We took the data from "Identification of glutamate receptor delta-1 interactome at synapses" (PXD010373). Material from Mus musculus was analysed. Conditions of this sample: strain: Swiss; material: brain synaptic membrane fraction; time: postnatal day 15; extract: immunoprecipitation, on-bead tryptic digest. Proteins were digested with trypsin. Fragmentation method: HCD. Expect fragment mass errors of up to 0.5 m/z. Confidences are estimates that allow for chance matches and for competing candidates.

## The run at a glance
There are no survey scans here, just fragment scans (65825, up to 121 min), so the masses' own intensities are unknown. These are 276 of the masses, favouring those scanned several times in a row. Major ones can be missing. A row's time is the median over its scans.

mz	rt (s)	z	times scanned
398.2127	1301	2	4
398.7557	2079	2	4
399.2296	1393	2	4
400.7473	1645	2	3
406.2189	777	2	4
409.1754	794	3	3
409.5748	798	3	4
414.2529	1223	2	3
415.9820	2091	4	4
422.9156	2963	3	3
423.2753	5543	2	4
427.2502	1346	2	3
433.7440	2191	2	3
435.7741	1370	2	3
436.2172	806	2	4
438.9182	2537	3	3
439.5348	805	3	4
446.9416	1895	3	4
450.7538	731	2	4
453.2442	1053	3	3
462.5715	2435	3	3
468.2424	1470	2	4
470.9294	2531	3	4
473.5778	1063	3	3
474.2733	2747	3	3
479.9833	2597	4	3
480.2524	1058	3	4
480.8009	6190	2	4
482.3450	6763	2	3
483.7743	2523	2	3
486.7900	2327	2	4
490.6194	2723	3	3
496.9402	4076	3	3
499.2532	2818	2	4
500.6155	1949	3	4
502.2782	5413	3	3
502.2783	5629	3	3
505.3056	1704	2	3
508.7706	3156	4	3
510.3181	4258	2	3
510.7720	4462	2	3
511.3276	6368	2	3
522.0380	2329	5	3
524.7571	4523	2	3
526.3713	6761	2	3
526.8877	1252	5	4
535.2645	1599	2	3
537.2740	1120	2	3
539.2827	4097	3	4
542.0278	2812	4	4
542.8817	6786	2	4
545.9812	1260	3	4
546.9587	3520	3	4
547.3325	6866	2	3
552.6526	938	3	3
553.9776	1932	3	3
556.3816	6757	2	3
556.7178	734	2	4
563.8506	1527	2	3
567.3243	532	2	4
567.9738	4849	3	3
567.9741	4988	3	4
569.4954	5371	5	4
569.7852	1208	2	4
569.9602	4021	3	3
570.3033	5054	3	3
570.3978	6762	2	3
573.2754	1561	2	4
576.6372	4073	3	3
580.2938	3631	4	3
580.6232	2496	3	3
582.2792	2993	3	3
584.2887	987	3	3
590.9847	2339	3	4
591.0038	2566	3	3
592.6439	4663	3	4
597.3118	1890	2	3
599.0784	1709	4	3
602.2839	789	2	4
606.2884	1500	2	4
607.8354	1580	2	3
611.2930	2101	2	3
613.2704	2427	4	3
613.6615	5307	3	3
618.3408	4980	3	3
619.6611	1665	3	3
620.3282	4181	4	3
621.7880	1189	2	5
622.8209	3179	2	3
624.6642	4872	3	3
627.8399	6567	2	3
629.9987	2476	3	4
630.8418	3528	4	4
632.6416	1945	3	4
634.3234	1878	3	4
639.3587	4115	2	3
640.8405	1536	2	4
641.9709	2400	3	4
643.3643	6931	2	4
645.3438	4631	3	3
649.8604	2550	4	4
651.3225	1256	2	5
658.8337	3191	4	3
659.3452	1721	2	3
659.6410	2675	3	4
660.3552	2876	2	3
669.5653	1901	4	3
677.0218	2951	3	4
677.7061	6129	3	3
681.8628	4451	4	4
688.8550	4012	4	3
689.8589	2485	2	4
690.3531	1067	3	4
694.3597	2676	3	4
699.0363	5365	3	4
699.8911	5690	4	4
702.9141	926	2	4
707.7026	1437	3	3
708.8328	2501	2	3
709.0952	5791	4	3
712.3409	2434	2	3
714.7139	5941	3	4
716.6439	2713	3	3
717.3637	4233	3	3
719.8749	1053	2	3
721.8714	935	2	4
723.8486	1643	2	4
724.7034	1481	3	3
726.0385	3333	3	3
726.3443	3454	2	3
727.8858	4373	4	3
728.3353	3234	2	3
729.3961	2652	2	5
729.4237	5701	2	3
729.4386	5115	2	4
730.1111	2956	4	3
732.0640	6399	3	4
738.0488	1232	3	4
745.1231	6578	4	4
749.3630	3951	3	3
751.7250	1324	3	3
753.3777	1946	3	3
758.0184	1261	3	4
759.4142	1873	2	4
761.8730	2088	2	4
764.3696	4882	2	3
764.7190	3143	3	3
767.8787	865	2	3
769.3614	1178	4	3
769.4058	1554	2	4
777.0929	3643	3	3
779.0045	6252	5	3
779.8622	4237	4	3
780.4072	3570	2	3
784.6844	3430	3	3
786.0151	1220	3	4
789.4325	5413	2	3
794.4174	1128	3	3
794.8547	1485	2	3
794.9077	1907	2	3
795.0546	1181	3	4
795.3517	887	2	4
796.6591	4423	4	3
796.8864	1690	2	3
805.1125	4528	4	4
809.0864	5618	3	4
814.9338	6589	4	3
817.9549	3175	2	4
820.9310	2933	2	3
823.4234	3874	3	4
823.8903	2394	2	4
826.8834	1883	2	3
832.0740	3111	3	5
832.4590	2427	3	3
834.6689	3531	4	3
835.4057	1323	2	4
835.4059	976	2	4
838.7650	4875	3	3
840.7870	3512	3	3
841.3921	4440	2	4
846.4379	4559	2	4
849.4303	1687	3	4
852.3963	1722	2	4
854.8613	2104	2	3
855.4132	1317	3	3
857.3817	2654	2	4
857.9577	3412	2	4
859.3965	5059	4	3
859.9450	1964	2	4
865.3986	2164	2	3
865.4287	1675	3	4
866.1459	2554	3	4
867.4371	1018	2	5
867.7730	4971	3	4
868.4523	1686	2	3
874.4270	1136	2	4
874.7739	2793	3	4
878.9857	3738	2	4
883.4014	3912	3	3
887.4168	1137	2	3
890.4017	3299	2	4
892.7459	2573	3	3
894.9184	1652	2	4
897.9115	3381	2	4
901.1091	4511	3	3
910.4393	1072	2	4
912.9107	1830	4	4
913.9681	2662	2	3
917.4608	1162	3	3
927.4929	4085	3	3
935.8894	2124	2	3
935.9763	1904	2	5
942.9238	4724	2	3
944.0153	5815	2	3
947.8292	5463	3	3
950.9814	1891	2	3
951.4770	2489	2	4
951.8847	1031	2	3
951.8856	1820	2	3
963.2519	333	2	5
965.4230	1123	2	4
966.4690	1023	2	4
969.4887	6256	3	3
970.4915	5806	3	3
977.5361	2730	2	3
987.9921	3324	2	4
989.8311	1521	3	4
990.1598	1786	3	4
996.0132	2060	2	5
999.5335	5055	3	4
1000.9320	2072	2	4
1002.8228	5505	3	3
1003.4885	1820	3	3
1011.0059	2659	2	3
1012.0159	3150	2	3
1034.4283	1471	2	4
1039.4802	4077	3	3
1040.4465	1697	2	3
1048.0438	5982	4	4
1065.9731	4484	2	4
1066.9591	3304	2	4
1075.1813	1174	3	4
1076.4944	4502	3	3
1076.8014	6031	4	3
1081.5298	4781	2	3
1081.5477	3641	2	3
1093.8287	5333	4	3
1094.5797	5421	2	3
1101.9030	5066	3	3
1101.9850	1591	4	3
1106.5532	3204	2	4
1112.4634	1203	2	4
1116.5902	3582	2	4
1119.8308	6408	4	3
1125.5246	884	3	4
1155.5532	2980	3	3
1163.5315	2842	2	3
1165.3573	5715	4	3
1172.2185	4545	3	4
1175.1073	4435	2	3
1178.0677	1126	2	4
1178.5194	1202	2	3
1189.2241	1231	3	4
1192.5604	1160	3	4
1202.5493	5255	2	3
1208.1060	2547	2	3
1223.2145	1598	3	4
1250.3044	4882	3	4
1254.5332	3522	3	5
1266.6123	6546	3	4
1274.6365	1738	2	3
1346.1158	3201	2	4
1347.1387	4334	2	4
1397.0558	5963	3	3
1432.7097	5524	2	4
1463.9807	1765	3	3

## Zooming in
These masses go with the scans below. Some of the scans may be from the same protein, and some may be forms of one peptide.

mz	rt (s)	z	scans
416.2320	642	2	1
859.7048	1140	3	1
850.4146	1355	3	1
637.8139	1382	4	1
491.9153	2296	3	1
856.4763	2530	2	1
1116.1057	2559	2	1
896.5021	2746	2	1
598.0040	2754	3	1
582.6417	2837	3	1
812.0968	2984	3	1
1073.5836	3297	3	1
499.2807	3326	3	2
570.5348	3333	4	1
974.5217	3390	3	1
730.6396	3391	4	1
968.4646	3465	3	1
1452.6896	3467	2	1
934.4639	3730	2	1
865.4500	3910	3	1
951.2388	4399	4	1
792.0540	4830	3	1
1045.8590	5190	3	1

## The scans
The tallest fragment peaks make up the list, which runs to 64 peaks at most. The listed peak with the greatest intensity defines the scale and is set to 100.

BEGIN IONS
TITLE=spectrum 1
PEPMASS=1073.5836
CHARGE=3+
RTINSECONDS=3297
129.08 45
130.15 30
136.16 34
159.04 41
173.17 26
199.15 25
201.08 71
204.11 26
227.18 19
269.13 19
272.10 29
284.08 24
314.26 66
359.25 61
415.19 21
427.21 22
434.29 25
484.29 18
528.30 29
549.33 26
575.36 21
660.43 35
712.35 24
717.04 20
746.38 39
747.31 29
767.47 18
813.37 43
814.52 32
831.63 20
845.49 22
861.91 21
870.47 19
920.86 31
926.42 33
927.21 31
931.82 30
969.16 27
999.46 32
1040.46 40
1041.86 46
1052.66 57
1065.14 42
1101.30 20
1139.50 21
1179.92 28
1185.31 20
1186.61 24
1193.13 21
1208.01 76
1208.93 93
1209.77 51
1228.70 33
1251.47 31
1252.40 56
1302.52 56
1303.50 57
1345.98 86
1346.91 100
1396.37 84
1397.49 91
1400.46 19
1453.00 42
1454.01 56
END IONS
What each peak is: 272.10 y2, 359.25 y3, 717.04 y14^2, 926.42 y18^2, 1052.66 y20^2, 1208.01 y23^2, 1251.47 y24^2, 1302.52 y25^2, 1345.98 y26^2, 1396.37 y27^2, 1453.00 y28^2, 969.16 y28^3, 201.08 b2, 314.26 b3, 427.21 b4, 528.30 b5, 173.17 a2
Interpretation: SLILTSTSPTLPRPHSPLPGHLGSSPLDSPR via the M+1 peak
Confidence in the match: 90%
Protein: Microtubule-associated serine/threonine-protein kinase 1 (Mast1, Q9R1L5)

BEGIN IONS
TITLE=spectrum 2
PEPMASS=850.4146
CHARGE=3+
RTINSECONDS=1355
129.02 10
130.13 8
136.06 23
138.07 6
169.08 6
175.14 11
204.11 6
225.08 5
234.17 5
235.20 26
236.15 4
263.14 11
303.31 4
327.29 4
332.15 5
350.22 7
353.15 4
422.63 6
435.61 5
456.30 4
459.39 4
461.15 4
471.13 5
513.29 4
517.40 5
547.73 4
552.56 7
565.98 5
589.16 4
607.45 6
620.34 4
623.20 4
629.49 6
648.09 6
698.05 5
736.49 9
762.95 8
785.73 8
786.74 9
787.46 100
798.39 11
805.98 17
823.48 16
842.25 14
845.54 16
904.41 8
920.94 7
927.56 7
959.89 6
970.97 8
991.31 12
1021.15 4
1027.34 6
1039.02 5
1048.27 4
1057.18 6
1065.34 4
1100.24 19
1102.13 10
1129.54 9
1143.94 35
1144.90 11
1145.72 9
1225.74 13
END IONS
What each peak is: 234.17 y2, 225.08 y5^2, 607.45 y7, 904.41 y10, 1129.54 y12, 762.95 y15^2, 991.31 y19^2, 1057.18 y20^2, 1143.94 y22^2, 1225.74 y23^2, 263.14 b2, 350.22 b3, 823.48 b14^2, 129.02 y1-H2O, 332.15 b3-H2O, 235.20 a2, 136.06 Imm-Y
Interpretation: VYSSMEQLSQ(deam)HEPKTPVSASGASK
Confidence in the match: 50%
Also possible: VYSSMEQ(deam)LSQHEPKTPVSASGASK, probability 35%; VYSSMEQLSQHEPKTPVSASGASK via the M+1 peak, probability 10%
Protein: Microtubule-associated serine/threonine-protein kinase 1 (Mast1, Q9R1L5)

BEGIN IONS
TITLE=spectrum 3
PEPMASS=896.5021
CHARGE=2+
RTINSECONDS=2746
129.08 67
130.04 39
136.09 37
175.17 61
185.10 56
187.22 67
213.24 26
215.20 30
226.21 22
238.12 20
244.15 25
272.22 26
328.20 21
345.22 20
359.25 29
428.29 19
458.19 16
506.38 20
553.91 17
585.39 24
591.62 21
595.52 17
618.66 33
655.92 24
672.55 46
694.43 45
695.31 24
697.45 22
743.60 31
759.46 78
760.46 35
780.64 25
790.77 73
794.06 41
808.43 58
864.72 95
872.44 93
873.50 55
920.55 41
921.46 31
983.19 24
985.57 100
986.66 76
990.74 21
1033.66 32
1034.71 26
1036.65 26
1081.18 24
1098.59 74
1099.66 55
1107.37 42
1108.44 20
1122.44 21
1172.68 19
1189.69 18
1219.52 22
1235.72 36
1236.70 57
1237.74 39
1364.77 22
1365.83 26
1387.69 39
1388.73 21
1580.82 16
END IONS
What each peak is: 175.17 y1, 359.25 y3, 585.39 y5, 672.55 y6, 759.46 y7, 872.44 y8, 985.57 y9, 1098.59 y10, 1235.72 y11, 618.66 y11^2, 1364.77 y12, 790.77 y14^2, 213.24 b2, 428.29 b4, 694.43 b6, 920.55 b8, 1033.66 b9, 1189.69 b11-H2O, 185.10 a2, 272.22 a3, 695.31 b6 iso1, 760.46 y7 iso1, 873.50 y8 iso1, 986.66 y9 iso1, 1034.71 b9 iso1, 1099.66 y10 iso1
Interpretation: LVSQEHLLLSSPEALR
Confidence in the match: 99%
Protein: Protein shisa-7 (Shisa7, Q8C3Q5)

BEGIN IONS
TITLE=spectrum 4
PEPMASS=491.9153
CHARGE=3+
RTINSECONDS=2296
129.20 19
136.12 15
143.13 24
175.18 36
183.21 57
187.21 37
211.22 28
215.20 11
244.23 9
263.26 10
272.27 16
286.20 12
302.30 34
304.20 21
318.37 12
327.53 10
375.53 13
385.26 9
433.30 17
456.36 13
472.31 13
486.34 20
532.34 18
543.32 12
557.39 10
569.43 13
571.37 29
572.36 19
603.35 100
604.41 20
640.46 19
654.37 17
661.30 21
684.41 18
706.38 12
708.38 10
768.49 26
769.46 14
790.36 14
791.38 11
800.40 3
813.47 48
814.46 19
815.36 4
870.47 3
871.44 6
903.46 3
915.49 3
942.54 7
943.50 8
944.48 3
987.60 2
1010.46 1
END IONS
What each peak is: 175.18 y1, 304.20 y2, 433.30 y3, 532.34 y4, 661.30 y5, 790.36 y6, 903.46 y7, 472.31 b3, 571.37 b4, 684.41 b5, 813.47 b6, 942.54 b7, 543.32 a4, 486.34 precursor-H2O^3, 814.46 b6 iso1
Interpretation: ERWVLEEVEER
Confidence in the match: 98%
Protein: Microtubule-associated serine/threonine-protein kinase 1 (Mast1, Q9R1L5)

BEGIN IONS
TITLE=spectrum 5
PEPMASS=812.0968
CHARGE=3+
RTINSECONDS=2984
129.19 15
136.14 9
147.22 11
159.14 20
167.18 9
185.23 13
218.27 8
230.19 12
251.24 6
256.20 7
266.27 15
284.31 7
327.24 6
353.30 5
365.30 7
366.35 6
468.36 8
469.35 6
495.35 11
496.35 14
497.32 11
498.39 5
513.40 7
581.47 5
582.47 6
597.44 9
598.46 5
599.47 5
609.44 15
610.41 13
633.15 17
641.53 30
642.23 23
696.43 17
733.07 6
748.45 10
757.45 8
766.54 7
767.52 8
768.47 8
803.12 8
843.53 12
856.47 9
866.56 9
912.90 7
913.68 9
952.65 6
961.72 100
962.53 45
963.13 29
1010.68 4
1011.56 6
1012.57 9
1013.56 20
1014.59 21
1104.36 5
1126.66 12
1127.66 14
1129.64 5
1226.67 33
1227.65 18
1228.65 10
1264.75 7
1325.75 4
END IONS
What each peak is: 843.53 y8, 1129.64 y11, 1226.67 y12, 1325.75 y13, 609.44 y18^3, 961.72 y19^2, 641.53 y19^3, 159.14 b2, 230.19 b3, 327.24 b4, 513.40 b6, 952.65 y19-H2O^2, 495.35 b6-H2O, 582.47 a7, 1227.65 y12 iso1
Interpretation: SAAPSVPPASLMVPGTKPEAGLNSR
Confidence in the match: 90%
Protein: Microtubule-associated serine/threonine-protein kinase 1 (Mast1, Q9R1L5)

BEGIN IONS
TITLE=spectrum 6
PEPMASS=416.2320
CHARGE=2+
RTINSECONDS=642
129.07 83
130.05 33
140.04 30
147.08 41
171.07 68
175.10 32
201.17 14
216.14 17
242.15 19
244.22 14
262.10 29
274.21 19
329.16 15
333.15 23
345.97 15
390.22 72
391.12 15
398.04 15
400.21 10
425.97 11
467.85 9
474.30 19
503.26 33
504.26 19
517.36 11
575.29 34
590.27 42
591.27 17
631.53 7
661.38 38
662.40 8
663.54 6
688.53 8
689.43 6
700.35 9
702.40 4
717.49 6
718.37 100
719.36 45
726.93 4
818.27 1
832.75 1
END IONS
What each peak is: 147.08 y1, 262.10 y2, 333.15 y3, 390.22 y4, 503.26 y5, 590.27 y6, 661.38 y7, 718.37 y8, 171.07 b2, 242.15 b3, 329.16 b4, 129.07 y1-H2O, 700.35 y8-H2O, 391.12 y4 iso1, 591.27 y6 iso1, 662.40 y7 iso1, 719.36 y8 iso1
Interpretation: LGASLGADK
Confidence in the match: 99%
Protein: Microtubule-associated serine/threonine-protein kinase 1 (Mast1, Q9R1L5)

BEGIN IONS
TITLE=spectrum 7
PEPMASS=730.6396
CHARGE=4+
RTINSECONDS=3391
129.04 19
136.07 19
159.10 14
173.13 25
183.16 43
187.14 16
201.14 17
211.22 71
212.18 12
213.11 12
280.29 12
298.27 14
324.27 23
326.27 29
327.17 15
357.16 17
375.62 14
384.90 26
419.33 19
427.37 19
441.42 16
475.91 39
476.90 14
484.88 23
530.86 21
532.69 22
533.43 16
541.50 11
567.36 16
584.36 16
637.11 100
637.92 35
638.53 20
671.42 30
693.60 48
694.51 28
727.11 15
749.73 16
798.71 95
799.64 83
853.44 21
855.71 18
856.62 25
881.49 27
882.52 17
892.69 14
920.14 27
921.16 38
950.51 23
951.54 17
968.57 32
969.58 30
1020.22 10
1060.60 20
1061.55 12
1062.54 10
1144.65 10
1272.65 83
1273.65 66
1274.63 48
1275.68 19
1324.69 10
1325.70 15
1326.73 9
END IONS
What each peak is: 1060.60 y10, 530.86 y10^2, 1272.65 y12, 637.11 y12^2, 693.60 y13^2, 798.71 y15^2, 920.14 y18^2, 1020.22 y20^2, 584.36 b5, 671.42 b6, 384.90 b7^2, 881.49 b8, 441.42 b8^2, 968.57 b9, 484.88 b9^2, 541.50 b10^2, 1324.69 b13, 129.04 y1-H2O, 567.36 b5-NH3, 882.52 b8 iso1, 1061.55 y10 iso1, 1273.65 y12 iso1
Interpretation: LGRQESPLSLGADPLLPDGVQRPMASSK
Confidence in the match: 99%
Protein: Microtubule-associated serine/threonine-protein kinase 1 (Mast1, Q9R1L5)

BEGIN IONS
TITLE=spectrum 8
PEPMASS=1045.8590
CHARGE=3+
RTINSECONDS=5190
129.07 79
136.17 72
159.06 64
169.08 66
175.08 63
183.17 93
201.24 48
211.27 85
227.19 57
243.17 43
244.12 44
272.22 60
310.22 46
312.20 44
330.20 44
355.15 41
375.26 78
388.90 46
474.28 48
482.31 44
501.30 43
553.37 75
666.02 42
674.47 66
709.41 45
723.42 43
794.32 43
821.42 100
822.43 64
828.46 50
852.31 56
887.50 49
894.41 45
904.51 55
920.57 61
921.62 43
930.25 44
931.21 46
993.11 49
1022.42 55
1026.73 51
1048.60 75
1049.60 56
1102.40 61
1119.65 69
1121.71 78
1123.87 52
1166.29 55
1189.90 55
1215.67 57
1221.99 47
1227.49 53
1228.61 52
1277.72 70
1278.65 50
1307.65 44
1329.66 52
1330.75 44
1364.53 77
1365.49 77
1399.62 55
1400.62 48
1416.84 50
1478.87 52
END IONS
What each peak is: 175.08 y1, 375.26 y3, 474.28 y4, 674.47 y6, 821.42 y7, 920.57 y8, 1048.60 y9, 1119.65 y10, 1277.72 y12, 1478.87 y14, 272.22 b2, 482.31 b4, 553.37 b5, 828.46 b8, 1329.66 b13, 930.25 b18^2, 723.42 b7-H2O, 129.07 a1, 244.12 a2, 1416.84 b28^2 or b14, 822.43 y7 iso1, 921.62 y8 iso1, 1049.60 y9 iso1, 1278.65 y12 iso1, 1330.75 b13 iso1
Interpretation: RDPLASTSSDALDSLQNSGTAQVFSLVAER
Confidence in the match: 99%
Protein: E3 ubiquitin-protein ligase UBR3 (Ubr3, Q5U430)

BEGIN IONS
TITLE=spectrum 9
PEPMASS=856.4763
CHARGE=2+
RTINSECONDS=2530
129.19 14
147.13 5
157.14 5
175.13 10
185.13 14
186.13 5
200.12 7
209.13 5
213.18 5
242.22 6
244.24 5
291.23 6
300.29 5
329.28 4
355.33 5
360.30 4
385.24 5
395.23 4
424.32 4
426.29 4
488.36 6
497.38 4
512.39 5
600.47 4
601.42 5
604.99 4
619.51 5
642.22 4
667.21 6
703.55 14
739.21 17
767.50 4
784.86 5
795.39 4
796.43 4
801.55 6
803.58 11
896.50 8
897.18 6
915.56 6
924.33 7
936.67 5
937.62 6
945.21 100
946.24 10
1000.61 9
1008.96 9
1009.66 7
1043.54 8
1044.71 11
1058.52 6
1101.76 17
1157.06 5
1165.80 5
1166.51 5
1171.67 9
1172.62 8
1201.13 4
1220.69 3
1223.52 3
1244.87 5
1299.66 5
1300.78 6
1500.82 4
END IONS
What each peak is: 175.13 y1, 360.30 y3, 488.36 y4, 601.42 y5, 801.55 y7, 915.56 y8, 1043.54 y9, 1171.67 y10, 1299.66 y11, 213.18 b2, 300.29 b3, 157.14 y1-H2O, 395.23 b4-H2O, 185.13 a2, 385.24 a4, 1172.62 y10 iso1
Interpretation: IVSLQQQNSLLQNAR
Confidence in the match: 99%
Protein: Centlein (Cntln, A2AM05)

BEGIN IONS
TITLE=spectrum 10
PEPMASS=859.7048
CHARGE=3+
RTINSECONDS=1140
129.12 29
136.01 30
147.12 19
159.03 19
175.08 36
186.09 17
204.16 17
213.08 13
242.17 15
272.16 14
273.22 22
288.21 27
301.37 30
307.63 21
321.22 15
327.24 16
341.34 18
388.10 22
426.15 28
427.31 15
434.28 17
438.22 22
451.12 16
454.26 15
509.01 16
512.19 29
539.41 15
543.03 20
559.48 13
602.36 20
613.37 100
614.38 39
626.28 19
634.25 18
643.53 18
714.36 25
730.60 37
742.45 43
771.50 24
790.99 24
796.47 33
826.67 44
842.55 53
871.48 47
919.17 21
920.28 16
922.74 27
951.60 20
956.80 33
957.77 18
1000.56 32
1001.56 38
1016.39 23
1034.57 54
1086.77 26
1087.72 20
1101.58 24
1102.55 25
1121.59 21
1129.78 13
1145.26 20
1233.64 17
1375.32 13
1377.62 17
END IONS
What each peak is: 175.08 y1, 288.21 y2, 613.37 y5, 742.45 y6, 871.48 y7, 1000.56 y8, 1101.58 y9, 438.22 b3, 1016.39 b8, 509.01 b8^2, 634.25 b5-NH3, 273.22 a2, 136.01 Imm-Y, 614.38 y5 iso1
Interpretation: YHHVNSYDEDDTTEEEPVEIR
Confidence in the match: 99%
Protein: Microtubule-associated serine/threonine-protein kinase 1 (Mast1, Q9R1L5)

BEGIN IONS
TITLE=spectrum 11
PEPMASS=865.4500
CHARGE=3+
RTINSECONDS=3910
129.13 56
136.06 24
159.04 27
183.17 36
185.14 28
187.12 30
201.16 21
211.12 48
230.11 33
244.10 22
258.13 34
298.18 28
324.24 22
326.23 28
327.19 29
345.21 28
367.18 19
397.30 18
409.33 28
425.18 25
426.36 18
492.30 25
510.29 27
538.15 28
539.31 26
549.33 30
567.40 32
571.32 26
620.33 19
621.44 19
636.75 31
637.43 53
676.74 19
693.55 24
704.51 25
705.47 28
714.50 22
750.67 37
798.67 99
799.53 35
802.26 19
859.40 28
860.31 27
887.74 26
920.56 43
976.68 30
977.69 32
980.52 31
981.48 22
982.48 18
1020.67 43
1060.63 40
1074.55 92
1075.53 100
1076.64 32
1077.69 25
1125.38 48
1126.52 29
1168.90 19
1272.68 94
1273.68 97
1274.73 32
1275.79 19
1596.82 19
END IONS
What each peak is: 620.33 y6, 1060.63 y10, 1272.68 y12, 636.75 y12^2, 693.55 y13^2, 798.67 y15^2, 571.32 y16^3, 976.68 y19^2, 1125.38 y22^2, 1168.90 y23^2, 258.13 b2, 345.21 b3, 129.13 y1-H2O, 327.19 b3-H2O, 538.15 b5-NH3, 980.52 b10-H2O, 230.11 a2, 425.18 b4-NH3 or y12^3, 859.40 precursor-H2O^3, 981.48 b10-H2O iso1
Interpretation: QESPLSLGADPLLPDGVQRPMASSK via the M+1 peak
Confidence in the match: 85%
Protein: Microtubule-associated serine/threonine-protein kinase 1 (Mast1, Q9R1L5)

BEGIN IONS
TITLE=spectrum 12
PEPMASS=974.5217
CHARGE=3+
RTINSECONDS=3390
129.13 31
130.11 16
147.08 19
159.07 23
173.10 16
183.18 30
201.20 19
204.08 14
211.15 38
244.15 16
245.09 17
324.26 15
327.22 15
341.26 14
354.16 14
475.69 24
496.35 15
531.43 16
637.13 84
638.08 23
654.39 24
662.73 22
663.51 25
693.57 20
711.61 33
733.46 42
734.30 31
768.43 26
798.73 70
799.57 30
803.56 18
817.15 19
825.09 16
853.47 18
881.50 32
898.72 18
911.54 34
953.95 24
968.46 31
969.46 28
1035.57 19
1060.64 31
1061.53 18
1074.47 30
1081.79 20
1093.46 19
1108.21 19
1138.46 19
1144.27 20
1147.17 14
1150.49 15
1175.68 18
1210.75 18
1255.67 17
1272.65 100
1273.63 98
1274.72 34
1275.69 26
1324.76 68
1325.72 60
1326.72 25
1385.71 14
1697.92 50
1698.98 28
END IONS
What each peak is: 147.08 y1, 1060.64 y10, 1175.68 y11, 1272.65 y12, 637.13 y12^2, 1385.71 y13, 693.57 y13^2, 798.73 y15^2, 327.22 b3, 768.43 b7, 881.50 b8, 968.46 b9, 1324.76 b13, 662.73 b13^2, 711.61 b14^2, 1150.49 b22^2, 129.13 y1-H2O, 853.47 a8, 1255.67 y12-NH3 or b24-H2O^2, 1061.53 y10 iso1, 1273.63 y12 iso1, 1325.72 b13 iso1
Interpretation: LGRQESPLSLGADPLLPDGVQRPMASSK via the M+2 peak
Confidence in the match: 99%
Protein: Microtubule-associated serine/threonine-protein kinase 1 (Mast1, Q9R1L5)

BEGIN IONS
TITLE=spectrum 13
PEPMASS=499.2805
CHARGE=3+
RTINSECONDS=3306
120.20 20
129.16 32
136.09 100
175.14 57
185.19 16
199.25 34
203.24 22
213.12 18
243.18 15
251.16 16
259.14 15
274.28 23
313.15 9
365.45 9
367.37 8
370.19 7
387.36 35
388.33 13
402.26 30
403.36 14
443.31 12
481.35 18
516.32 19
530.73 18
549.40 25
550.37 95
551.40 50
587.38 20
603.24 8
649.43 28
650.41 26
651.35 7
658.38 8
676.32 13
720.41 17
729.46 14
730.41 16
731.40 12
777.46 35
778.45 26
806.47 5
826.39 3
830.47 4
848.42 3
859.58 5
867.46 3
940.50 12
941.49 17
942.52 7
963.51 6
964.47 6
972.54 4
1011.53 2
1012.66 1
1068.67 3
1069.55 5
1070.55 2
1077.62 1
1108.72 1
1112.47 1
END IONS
What each peak is: 175.14 y1, 274.28 y2, 387.36 y3, 550.37 y4, 649.43 y5, 720.41 y6, 777.46 y7, 940.50 y8, 1011.53 y9, 1068.67 y10, 243.18 b5^2, 370.19 y3-NH3, 830.47 b9-NH3, 199.25 a2, 136.09 Imm-Y, 388.33 y3 iso1, 1012.66 y9 iso1
Interpretation: LISNGAYGAVYLVR
Confidence in the match: 99%
Protein: Microtubule-associated serine/threonine-protein kinase 1 (Mast1, Q9R1L5) (or a close relative)

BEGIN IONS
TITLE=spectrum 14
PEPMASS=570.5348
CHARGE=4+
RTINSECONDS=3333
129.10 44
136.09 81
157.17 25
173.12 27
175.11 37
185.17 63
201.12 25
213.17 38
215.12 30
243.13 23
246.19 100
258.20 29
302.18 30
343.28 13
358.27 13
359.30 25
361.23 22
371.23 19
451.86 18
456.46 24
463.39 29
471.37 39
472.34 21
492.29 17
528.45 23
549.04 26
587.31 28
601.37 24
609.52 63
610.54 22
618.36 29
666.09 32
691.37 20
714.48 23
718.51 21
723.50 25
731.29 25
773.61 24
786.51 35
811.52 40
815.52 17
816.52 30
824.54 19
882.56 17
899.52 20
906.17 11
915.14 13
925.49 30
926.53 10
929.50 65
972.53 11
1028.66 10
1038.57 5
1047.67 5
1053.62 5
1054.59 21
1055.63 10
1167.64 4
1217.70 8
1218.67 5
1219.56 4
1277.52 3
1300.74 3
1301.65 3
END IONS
What each peak is: 175.11 y1, 246.19 y2, 361.23 y3, 618.36 y5, 731.29 y6, 925.49 y8, 463.39 y8^2, 1054.59 y9, 1217.70 y10, 609.52 y10^2, 666.09 y11^2, 773.61 y13^2, 302.18 b3, 157.17 y1-H2O, 343.28 y3-H2O, 915.14 y16-H2O^2, 492.29 a5, 136.09 Imm-Y, 926.53 y8 iso1, 1055.63 y9 iso1, 1218.67 y10 iso1
Interpretation: MGLMSLTTNLYEGHIEKDAR
Confidence in the match: 99%
Protein: Microtubule-associated serine/threonine-protein kinase 1 (Mast1, Q9R1L5)

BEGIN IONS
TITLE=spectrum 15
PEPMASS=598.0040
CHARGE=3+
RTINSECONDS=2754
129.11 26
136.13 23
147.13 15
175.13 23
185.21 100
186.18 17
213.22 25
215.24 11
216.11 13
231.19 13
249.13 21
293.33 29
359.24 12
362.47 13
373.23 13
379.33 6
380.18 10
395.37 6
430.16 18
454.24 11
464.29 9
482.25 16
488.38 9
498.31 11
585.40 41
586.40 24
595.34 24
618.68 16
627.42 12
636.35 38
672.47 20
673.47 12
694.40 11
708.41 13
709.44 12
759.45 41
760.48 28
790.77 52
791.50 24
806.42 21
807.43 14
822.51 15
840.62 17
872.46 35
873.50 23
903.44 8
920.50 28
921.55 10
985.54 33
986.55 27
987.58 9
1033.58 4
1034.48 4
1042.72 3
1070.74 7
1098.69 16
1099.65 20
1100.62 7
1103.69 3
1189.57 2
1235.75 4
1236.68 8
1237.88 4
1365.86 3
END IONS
Same neutral mass as scan 3, at another charge and at about the same time. Shared peaks include that scan's y6, y7, y8, y9, y10, y11, y11^2 and y14^2.
What each peak is: 175.13 y1, 359.24 y3, 488.38 y4, 585.40 y5, 293.33 y5^2, 672.47 y6, 759.45 y7, 380.18 y7^2, 872.46 y8, 985.54 y9, 1098.69 y10, 1235.75 y11, 618.68 y11^2, 498.31 y13^3, 790.77 y14^2, 213.22 b2, 694.40 b6, 920.50 b8, 1033.58 b9, 1103.69 b10-NH3, 595.34 b11-H2O^2, 708.41 b13-H2O^2, 185.21 a2, 873.50 y8 iso1, 921.55 b8 iso1
Interpretation: LVSQEHLLLSSPEALR
Confidence in the match: 99%
Protein: Protein shisa-7 (Shisa7, Q8C3Q5)

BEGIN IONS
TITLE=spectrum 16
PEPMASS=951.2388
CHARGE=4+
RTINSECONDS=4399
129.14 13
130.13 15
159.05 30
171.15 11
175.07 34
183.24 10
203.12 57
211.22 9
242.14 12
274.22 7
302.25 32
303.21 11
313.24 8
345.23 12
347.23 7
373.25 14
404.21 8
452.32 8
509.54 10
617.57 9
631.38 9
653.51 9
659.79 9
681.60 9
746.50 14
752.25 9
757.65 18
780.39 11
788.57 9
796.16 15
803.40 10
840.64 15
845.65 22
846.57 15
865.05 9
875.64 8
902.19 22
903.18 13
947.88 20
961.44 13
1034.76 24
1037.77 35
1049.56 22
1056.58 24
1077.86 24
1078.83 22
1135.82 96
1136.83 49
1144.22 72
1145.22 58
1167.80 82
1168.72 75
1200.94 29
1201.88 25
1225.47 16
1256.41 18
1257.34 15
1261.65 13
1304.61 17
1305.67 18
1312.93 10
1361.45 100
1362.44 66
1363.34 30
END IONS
What each peak is: 175.07 y1, 509.54 y9^2, 617.57 y11^2, 788.57 y14^2, 1037.77 y19^2, 1135.82 y21^2, 757.65 y21^3, 1256.41 y24^2, 1312.93 y25^2, 875.64 y25^3, 1361.45 y26^2, 1034.76 y30^3, 1144.22 y33^3, 1167.80 y34^3, 1200.94 y35^3, 203.12 b2, 302.25 b3, 373.25 b4, 865.05 b18^2, 274.22 a3, 845.65 y15^2 or y7-H2O
Interpretation: MAVAAQEGDAHPLGALPVGTLINNVESEPGRGAQYIR
Confidence in the match: 90%
Protein: Large ribosomal subunit protein uL2m (Mrpl2, Q9D773)

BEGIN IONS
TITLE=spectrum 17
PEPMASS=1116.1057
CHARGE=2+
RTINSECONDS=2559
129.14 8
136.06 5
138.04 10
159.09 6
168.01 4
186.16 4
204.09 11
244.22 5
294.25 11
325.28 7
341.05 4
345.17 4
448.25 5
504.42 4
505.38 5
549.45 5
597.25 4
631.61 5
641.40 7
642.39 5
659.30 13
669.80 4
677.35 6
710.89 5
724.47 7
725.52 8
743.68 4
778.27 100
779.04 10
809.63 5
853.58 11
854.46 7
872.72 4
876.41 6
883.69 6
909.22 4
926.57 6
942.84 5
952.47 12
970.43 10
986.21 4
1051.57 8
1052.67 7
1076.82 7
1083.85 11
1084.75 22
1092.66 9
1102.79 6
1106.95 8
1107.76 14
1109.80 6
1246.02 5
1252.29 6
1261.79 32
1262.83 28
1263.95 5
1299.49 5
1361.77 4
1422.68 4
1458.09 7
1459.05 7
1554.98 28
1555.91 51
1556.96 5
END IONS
What each peak is: 724.47 y7, 853.58 y8, 1051.57 y10, 1261.79 y12, 631.61 y12^2, 1458.09 y14, 1554.98 y15, 778.27 y15^2, 448.25 b5, 677.35 b8, 970.43 b11, 129.14 y1-H2O, 244.22 b3-H2O, 659.30 b8-H2O, 952.47 y9 or b11-H2O, 1106.95 precursor-H2O^2, 854.46 y8 iso1, 1052.67 y10 iso1, 1262.83 y12 iso1, 1459.05 y14 iso1
Interpretation: SSSGEAGTPPVPIVVEPARPGVK
Confidence in the match: 90%
Protein: Microtubule-associated serine/threonine-protein kinase 1 (Mast1, Q9R1L5)

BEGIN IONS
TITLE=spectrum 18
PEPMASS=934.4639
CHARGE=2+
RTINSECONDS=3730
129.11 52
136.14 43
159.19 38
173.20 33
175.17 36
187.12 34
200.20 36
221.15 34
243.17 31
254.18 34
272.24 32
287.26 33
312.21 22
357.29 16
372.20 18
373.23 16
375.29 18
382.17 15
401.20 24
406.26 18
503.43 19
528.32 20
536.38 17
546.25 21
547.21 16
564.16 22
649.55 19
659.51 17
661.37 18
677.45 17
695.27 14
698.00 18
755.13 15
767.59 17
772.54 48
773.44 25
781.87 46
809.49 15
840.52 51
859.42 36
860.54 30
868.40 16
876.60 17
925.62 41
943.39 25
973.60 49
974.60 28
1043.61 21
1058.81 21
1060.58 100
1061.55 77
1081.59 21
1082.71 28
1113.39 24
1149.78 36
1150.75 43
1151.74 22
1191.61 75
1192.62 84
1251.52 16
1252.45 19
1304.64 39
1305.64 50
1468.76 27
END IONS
What each peak is: 175.17 y1, 375.29 y3, 503.43 y4, 772.54 y7, 859.42 y8, 973.60 y9, 1060.58 y10, 1191.61 y11, 1304.64 y12, 159.19 b2, 272.24 b3, 401.20 b4, 677.45 b6, 357.29 y3-H2O, 1043.61 y10-NH3, 254.18 b3-H2O, 546.25 b5-H2O, 659.51 b6-H2O, 536.38 a5, 925.62 precursor-H2O^2, 136.14 Imm-Y, 773.44 y7 iso1, 974.60 y9 iso1, 1061.55 y10 iso1
Interpretation: GTLEYLMSNSPTAQSLR
Confidence in the match: 99%
Protein: Cytosolic carboxypeptidase 1 (Agtpbp1, Q641K1)

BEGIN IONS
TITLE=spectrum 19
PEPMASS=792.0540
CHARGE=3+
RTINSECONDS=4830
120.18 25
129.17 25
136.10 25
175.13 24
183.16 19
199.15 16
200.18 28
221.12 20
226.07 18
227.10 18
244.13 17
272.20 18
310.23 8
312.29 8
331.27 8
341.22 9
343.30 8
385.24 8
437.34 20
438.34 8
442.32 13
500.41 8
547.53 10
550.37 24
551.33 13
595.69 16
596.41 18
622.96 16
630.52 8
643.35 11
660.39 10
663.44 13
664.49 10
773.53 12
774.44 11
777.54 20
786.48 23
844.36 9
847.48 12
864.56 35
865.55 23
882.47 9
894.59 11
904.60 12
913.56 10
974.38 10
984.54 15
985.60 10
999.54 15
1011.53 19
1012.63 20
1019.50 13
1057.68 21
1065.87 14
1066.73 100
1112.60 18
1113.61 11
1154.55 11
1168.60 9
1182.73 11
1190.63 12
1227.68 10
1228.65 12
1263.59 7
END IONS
What each peak is: 175.13 y1, 437.34 y3, 550.37 y4, 663.44 y5, 777.54 y6, 864.56 y7, 1011.53 y8, 1112.60 y9, 1227.68 y10, 244.13 b2, 341.22 b3, 660.39 b5, 773.53 b6, 226.07 b2-H2O, 643.35 b5-NH3, 622.96 b10-H2O^2, 847.48 y7-NH3 or b14-H2O^2, 120.18 Imm-F, 136.10 Imm-Y, 438.34 y3 iso1, 865.55 y7 iso1, 1113.61 y9 iso1
Interpretation: QDPYRIENMDTFSNLLYVR
Confidence in the match: 99%
Protein: Cell division cycle protein 23 homolog (Cdc23, Q8BGZ4)

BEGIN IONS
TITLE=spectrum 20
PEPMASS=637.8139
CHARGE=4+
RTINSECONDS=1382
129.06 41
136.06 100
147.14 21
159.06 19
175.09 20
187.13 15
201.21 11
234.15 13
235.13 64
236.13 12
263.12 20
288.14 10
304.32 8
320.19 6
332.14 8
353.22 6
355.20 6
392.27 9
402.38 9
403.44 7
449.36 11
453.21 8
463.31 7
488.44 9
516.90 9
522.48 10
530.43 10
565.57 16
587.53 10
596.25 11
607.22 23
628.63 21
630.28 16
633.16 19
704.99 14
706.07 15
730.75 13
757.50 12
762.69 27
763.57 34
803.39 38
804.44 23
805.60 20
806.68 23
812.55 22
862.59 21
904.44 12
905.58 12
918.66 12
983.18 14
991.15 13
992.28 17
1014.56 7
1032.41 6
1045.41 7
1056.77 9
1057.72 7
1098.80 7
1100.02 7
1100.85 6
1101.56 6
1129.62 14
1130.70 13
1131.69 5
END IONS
What each peak is: 147.14 y1, 234.15 y2, 449.36 y5, 607.22 y7, 304.32 y7^2, 803.39 y9, 402.38 y9^2, 904.44 y10, 1032.41 y11, 516.90 y11^2, 1129.62 y12, 565.57 y12^2, 630.28 y13^2, 862.59 y17^2, 991.15 y19^2, 1056.77 y20^2, 704.99 y20^3, 1100.02 y21^2, 263.12 b2, 129.06 y1-H2O, 288.14 y3-NH3, 1014.56 y11-H2O, 332.14 b3-H2O, 235.13 a2, 762.69 y15^2 or y22^3, 136.06 Imm-Y, 804.44 y9 iso1
Interpretation: VYSSMEQLSQHEPKTPVSASGASK
Confidence in the match: 99%
Protein: Microtubule-associated serine/threonine-protein kinase 1 (Mast1, Q9R1L5)

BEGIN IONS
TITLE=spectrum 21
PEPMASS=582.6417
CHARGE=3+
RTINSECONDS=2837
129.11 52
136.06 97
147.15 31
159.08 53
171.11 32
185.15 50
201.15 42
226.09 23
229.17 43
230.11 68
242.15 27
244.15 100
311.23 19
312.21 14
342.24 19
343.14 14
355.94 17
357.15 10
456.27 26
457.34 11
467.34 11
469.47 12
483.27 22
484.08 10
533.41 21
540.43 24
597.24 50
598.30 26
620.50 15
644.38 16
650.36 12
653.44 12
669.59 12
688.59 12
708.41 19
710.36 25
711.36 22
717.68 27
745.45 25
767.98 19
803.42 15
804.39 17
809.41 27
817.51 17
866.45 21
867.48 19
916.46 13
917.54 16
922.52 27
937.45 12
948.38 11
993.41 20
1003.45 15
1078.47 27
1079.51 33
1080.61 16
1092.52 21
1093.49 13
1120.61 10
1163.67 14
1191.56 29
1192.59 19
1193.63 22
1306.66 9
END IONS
What each peak is: 483.27 y4, 242.15 y4^2, 597.24 y5, 710.36 y6, 355.94 y6^2, 809.41 y7, 866.45 y8, 1078.47 y10, 653.44 y12^2, 937.45 b9, 469.47 b9^2, 650.36 b6-H2O, 185.15 a2, 598.30 y5 iso1
Interpretation: IVPMLNPDGVINGNHR
Confidence in the match: 99%
Protein: Cytosolic carboxypeptidase 1 (Agtpbp1, Q641K1)

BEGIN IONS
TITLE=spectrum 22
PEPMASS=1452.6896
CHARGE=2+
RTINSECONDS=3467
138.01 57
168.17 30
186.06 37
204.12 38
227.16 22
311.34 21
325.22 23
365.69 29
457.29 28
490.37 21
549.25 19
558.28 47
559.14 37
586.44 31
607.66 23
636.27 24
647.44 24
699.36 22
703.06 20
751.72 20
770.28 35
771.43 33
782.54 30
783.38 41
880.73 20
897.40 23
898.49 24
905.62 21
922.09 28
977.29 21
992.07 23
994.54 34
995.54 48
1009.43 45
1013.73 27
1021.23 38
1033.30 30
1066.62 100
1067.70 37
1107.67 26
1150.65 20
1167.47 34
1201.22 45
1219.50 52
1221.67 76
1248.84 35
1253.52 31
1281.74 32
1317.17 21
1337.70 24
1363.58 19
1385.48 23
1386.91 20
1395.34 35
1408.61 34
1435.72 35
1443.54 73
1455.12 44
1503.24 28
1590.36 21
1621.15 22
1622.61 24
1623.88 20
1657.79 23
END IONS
What each peak is: 558.28 y6, 897.40 y9, 994.54 y10, 1281.74 y13, 457.29 b4, 586.44 b5, 699.36 b6, 770.28 b7, 1107.67 b10, 1622.61 b15, 1150.65 y23-H2O^2, 1443.54 precursor-H2O^2
Interpretation: DFHGELALHSLAESDGETPPIEGPGATR via the M+1 peak
Confidence in the match: 75%
Protein: Microtubule-associated serine/threonine-protein kinase 1 (Mast1, Q9R1L5), if the peptide is right

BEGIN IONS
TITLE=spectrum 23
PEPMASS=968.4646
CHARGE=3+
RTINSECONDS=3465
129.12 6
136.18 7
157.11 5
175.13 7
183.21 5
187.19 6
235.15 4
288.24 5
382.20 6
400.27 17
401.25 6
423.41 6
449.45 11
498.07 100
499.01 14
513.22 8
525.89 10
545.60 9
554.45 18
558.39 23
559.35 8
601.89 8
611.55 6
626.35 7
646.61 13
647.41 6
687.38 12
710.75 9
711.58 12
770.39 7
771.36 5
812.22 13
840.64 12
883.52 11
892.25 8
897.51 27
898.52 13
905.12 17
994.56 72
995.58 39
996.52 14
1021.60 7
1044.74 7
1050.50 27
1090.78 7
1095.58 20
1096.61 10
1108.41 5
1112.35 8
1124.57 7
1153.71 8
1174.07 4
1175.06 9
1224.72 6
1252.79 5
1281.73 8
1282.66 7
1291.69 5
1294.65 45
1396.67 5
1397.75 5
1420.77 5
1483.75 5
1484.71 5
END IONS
What each peak is: 175.13 y1, 558.39 y6, 687.38 y7, 897.51 y9, 449.45 y9^2, 994.56 y10, 498.07 y10^2, 1095.58 y11, 1224.72 y12, 1281.73 y13, 1396.67 y14, 1483.75 y15, 1252.79 y25^2, 400.27 b3, 770.39 b7, 883.52 b8, 554.45 b10^2, 1291.69 b12, 646.61 b12^2, 1420.77 b13, 710.75 b13^2, 812.22 b15^2, 840.64 b16^2, 905.12 b17^2, 157.11 y1-H2O, 382.20 b3-H2O, 235.15 a2, 401.25 b3 iso1, 559.35 y6 iso1, 898.52 y9 iso1, 995.58 y10 iso1, 1096.61 y11 iso1, 1282.66 y13 iso1, 1397.75 y14 iso1, 1484.71 y15 iso1
Interpretation: DFHGELALHSLAESDGETPPIEGPGATR
Confidence in the match: 99%
Protein: Microtubule-associated serine/threonine-protein kinase 1 (Mast1, Q9R1L5)

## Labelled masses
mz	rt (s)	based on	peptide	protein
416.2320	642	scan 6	LGASLGADK	Mast1
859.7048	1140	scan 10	YHHVNSYDEDDTTEEEPVEIR	Mast1
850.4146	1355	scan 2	VYSSMEQLSQ(deam)HEPKTPVSASGASK (modification uncertain)	Mast1
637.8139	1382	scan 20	VYSSMEQLSQHEPKTPVSASGASK	Mast1
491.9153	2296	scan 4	ERWVLEEVEER	Mast1
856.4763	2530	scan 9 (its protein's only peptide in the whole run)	IVSLQQQNSLLQNAR	Cntln (rests on one peptide)
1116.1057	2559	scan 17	SSSGEAGTPPVPIVVEPARPGVK	Mast1
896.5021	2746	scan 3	LVSQEHLLLSSPEALR	Shisa7
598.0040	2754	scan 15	LVSQEHLLLSSPEALR	Shisa7
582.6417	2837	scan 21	IVPMLNPDGVINGNHR	Agtpbp1
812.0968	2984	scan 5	SAAPSVPPASLMVPGTKPEAGLNSR	Mast1
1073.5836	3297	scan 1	SLILTSTSPTLPRPHSPLPGHLGSSPLDSPR via the M+1 peak	Mast1
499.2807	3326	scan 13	LISNGAYGAVYLVR	Mast1 (or a close relative)
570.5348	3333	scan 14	MGLMSLTTNLYEGHIEKDAR	Mast1
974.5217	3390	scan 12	LGRQESPLSLGADPLLPDGVQRPMASSK via the M+2 peak	Mast1
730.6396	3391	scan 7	LGRQESPLSLGADPLLPDGVQRPMASSK	Mast1
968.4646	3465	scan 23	DFHGELALHSLAESDGETPPIEGPGATR	Mast1
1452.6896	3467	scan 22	DFHGELALHSLAESDGETPPIEGPGATR via the M+1 peak (uncertain)	Mast1, if the peptide is right
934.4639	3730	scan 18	GTLEYLMSNSPTAQSLR	Agtpbp1
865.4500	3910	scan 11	QESPLSLGADPLLPDGVQRPMASSK via the M+1 peak	Mast1
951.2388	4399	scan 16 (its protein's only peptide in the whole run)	MAVAAQEGDAHPLGALPVGTLINNVESEPGRGAQYIR	Mrpl2 (rests on one peptide)
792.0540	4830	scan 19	QDPYRIENMDTFSNLLYVR	Cdc23
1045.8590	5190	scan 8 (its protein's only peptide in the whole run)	RDPLASTSSDALDSLQNSGTAQVFSLVAER	Ubr3 (rests on one peptide)

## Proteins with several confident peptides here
- Scans 1, 2, 4, 5, 6, 7, 10, 11, 12, 13, 14, 17, 20 and 23: 12 peptides of Microtubule-associated serine/threonine-protein kinase 1 (Mast1, Q9R1L5). These scans cover residues 36-66, 381-394, 523-542, 684-704, 716-739, 1272-1280, 1299-1326, 1333-1360, 1425-1447, 1479-1489 and 1522-1546 of its 1570 residues. 1 of the peptides could also come from a close relative. Scan 22 may belong here too.
- Scans 18 and 21: 2 peptides of Cytosolic carboxypeptidase 1 (Agtpbp1, Q641K1). These scans cover residues 924-940 and 947-962 of its 1218 residues.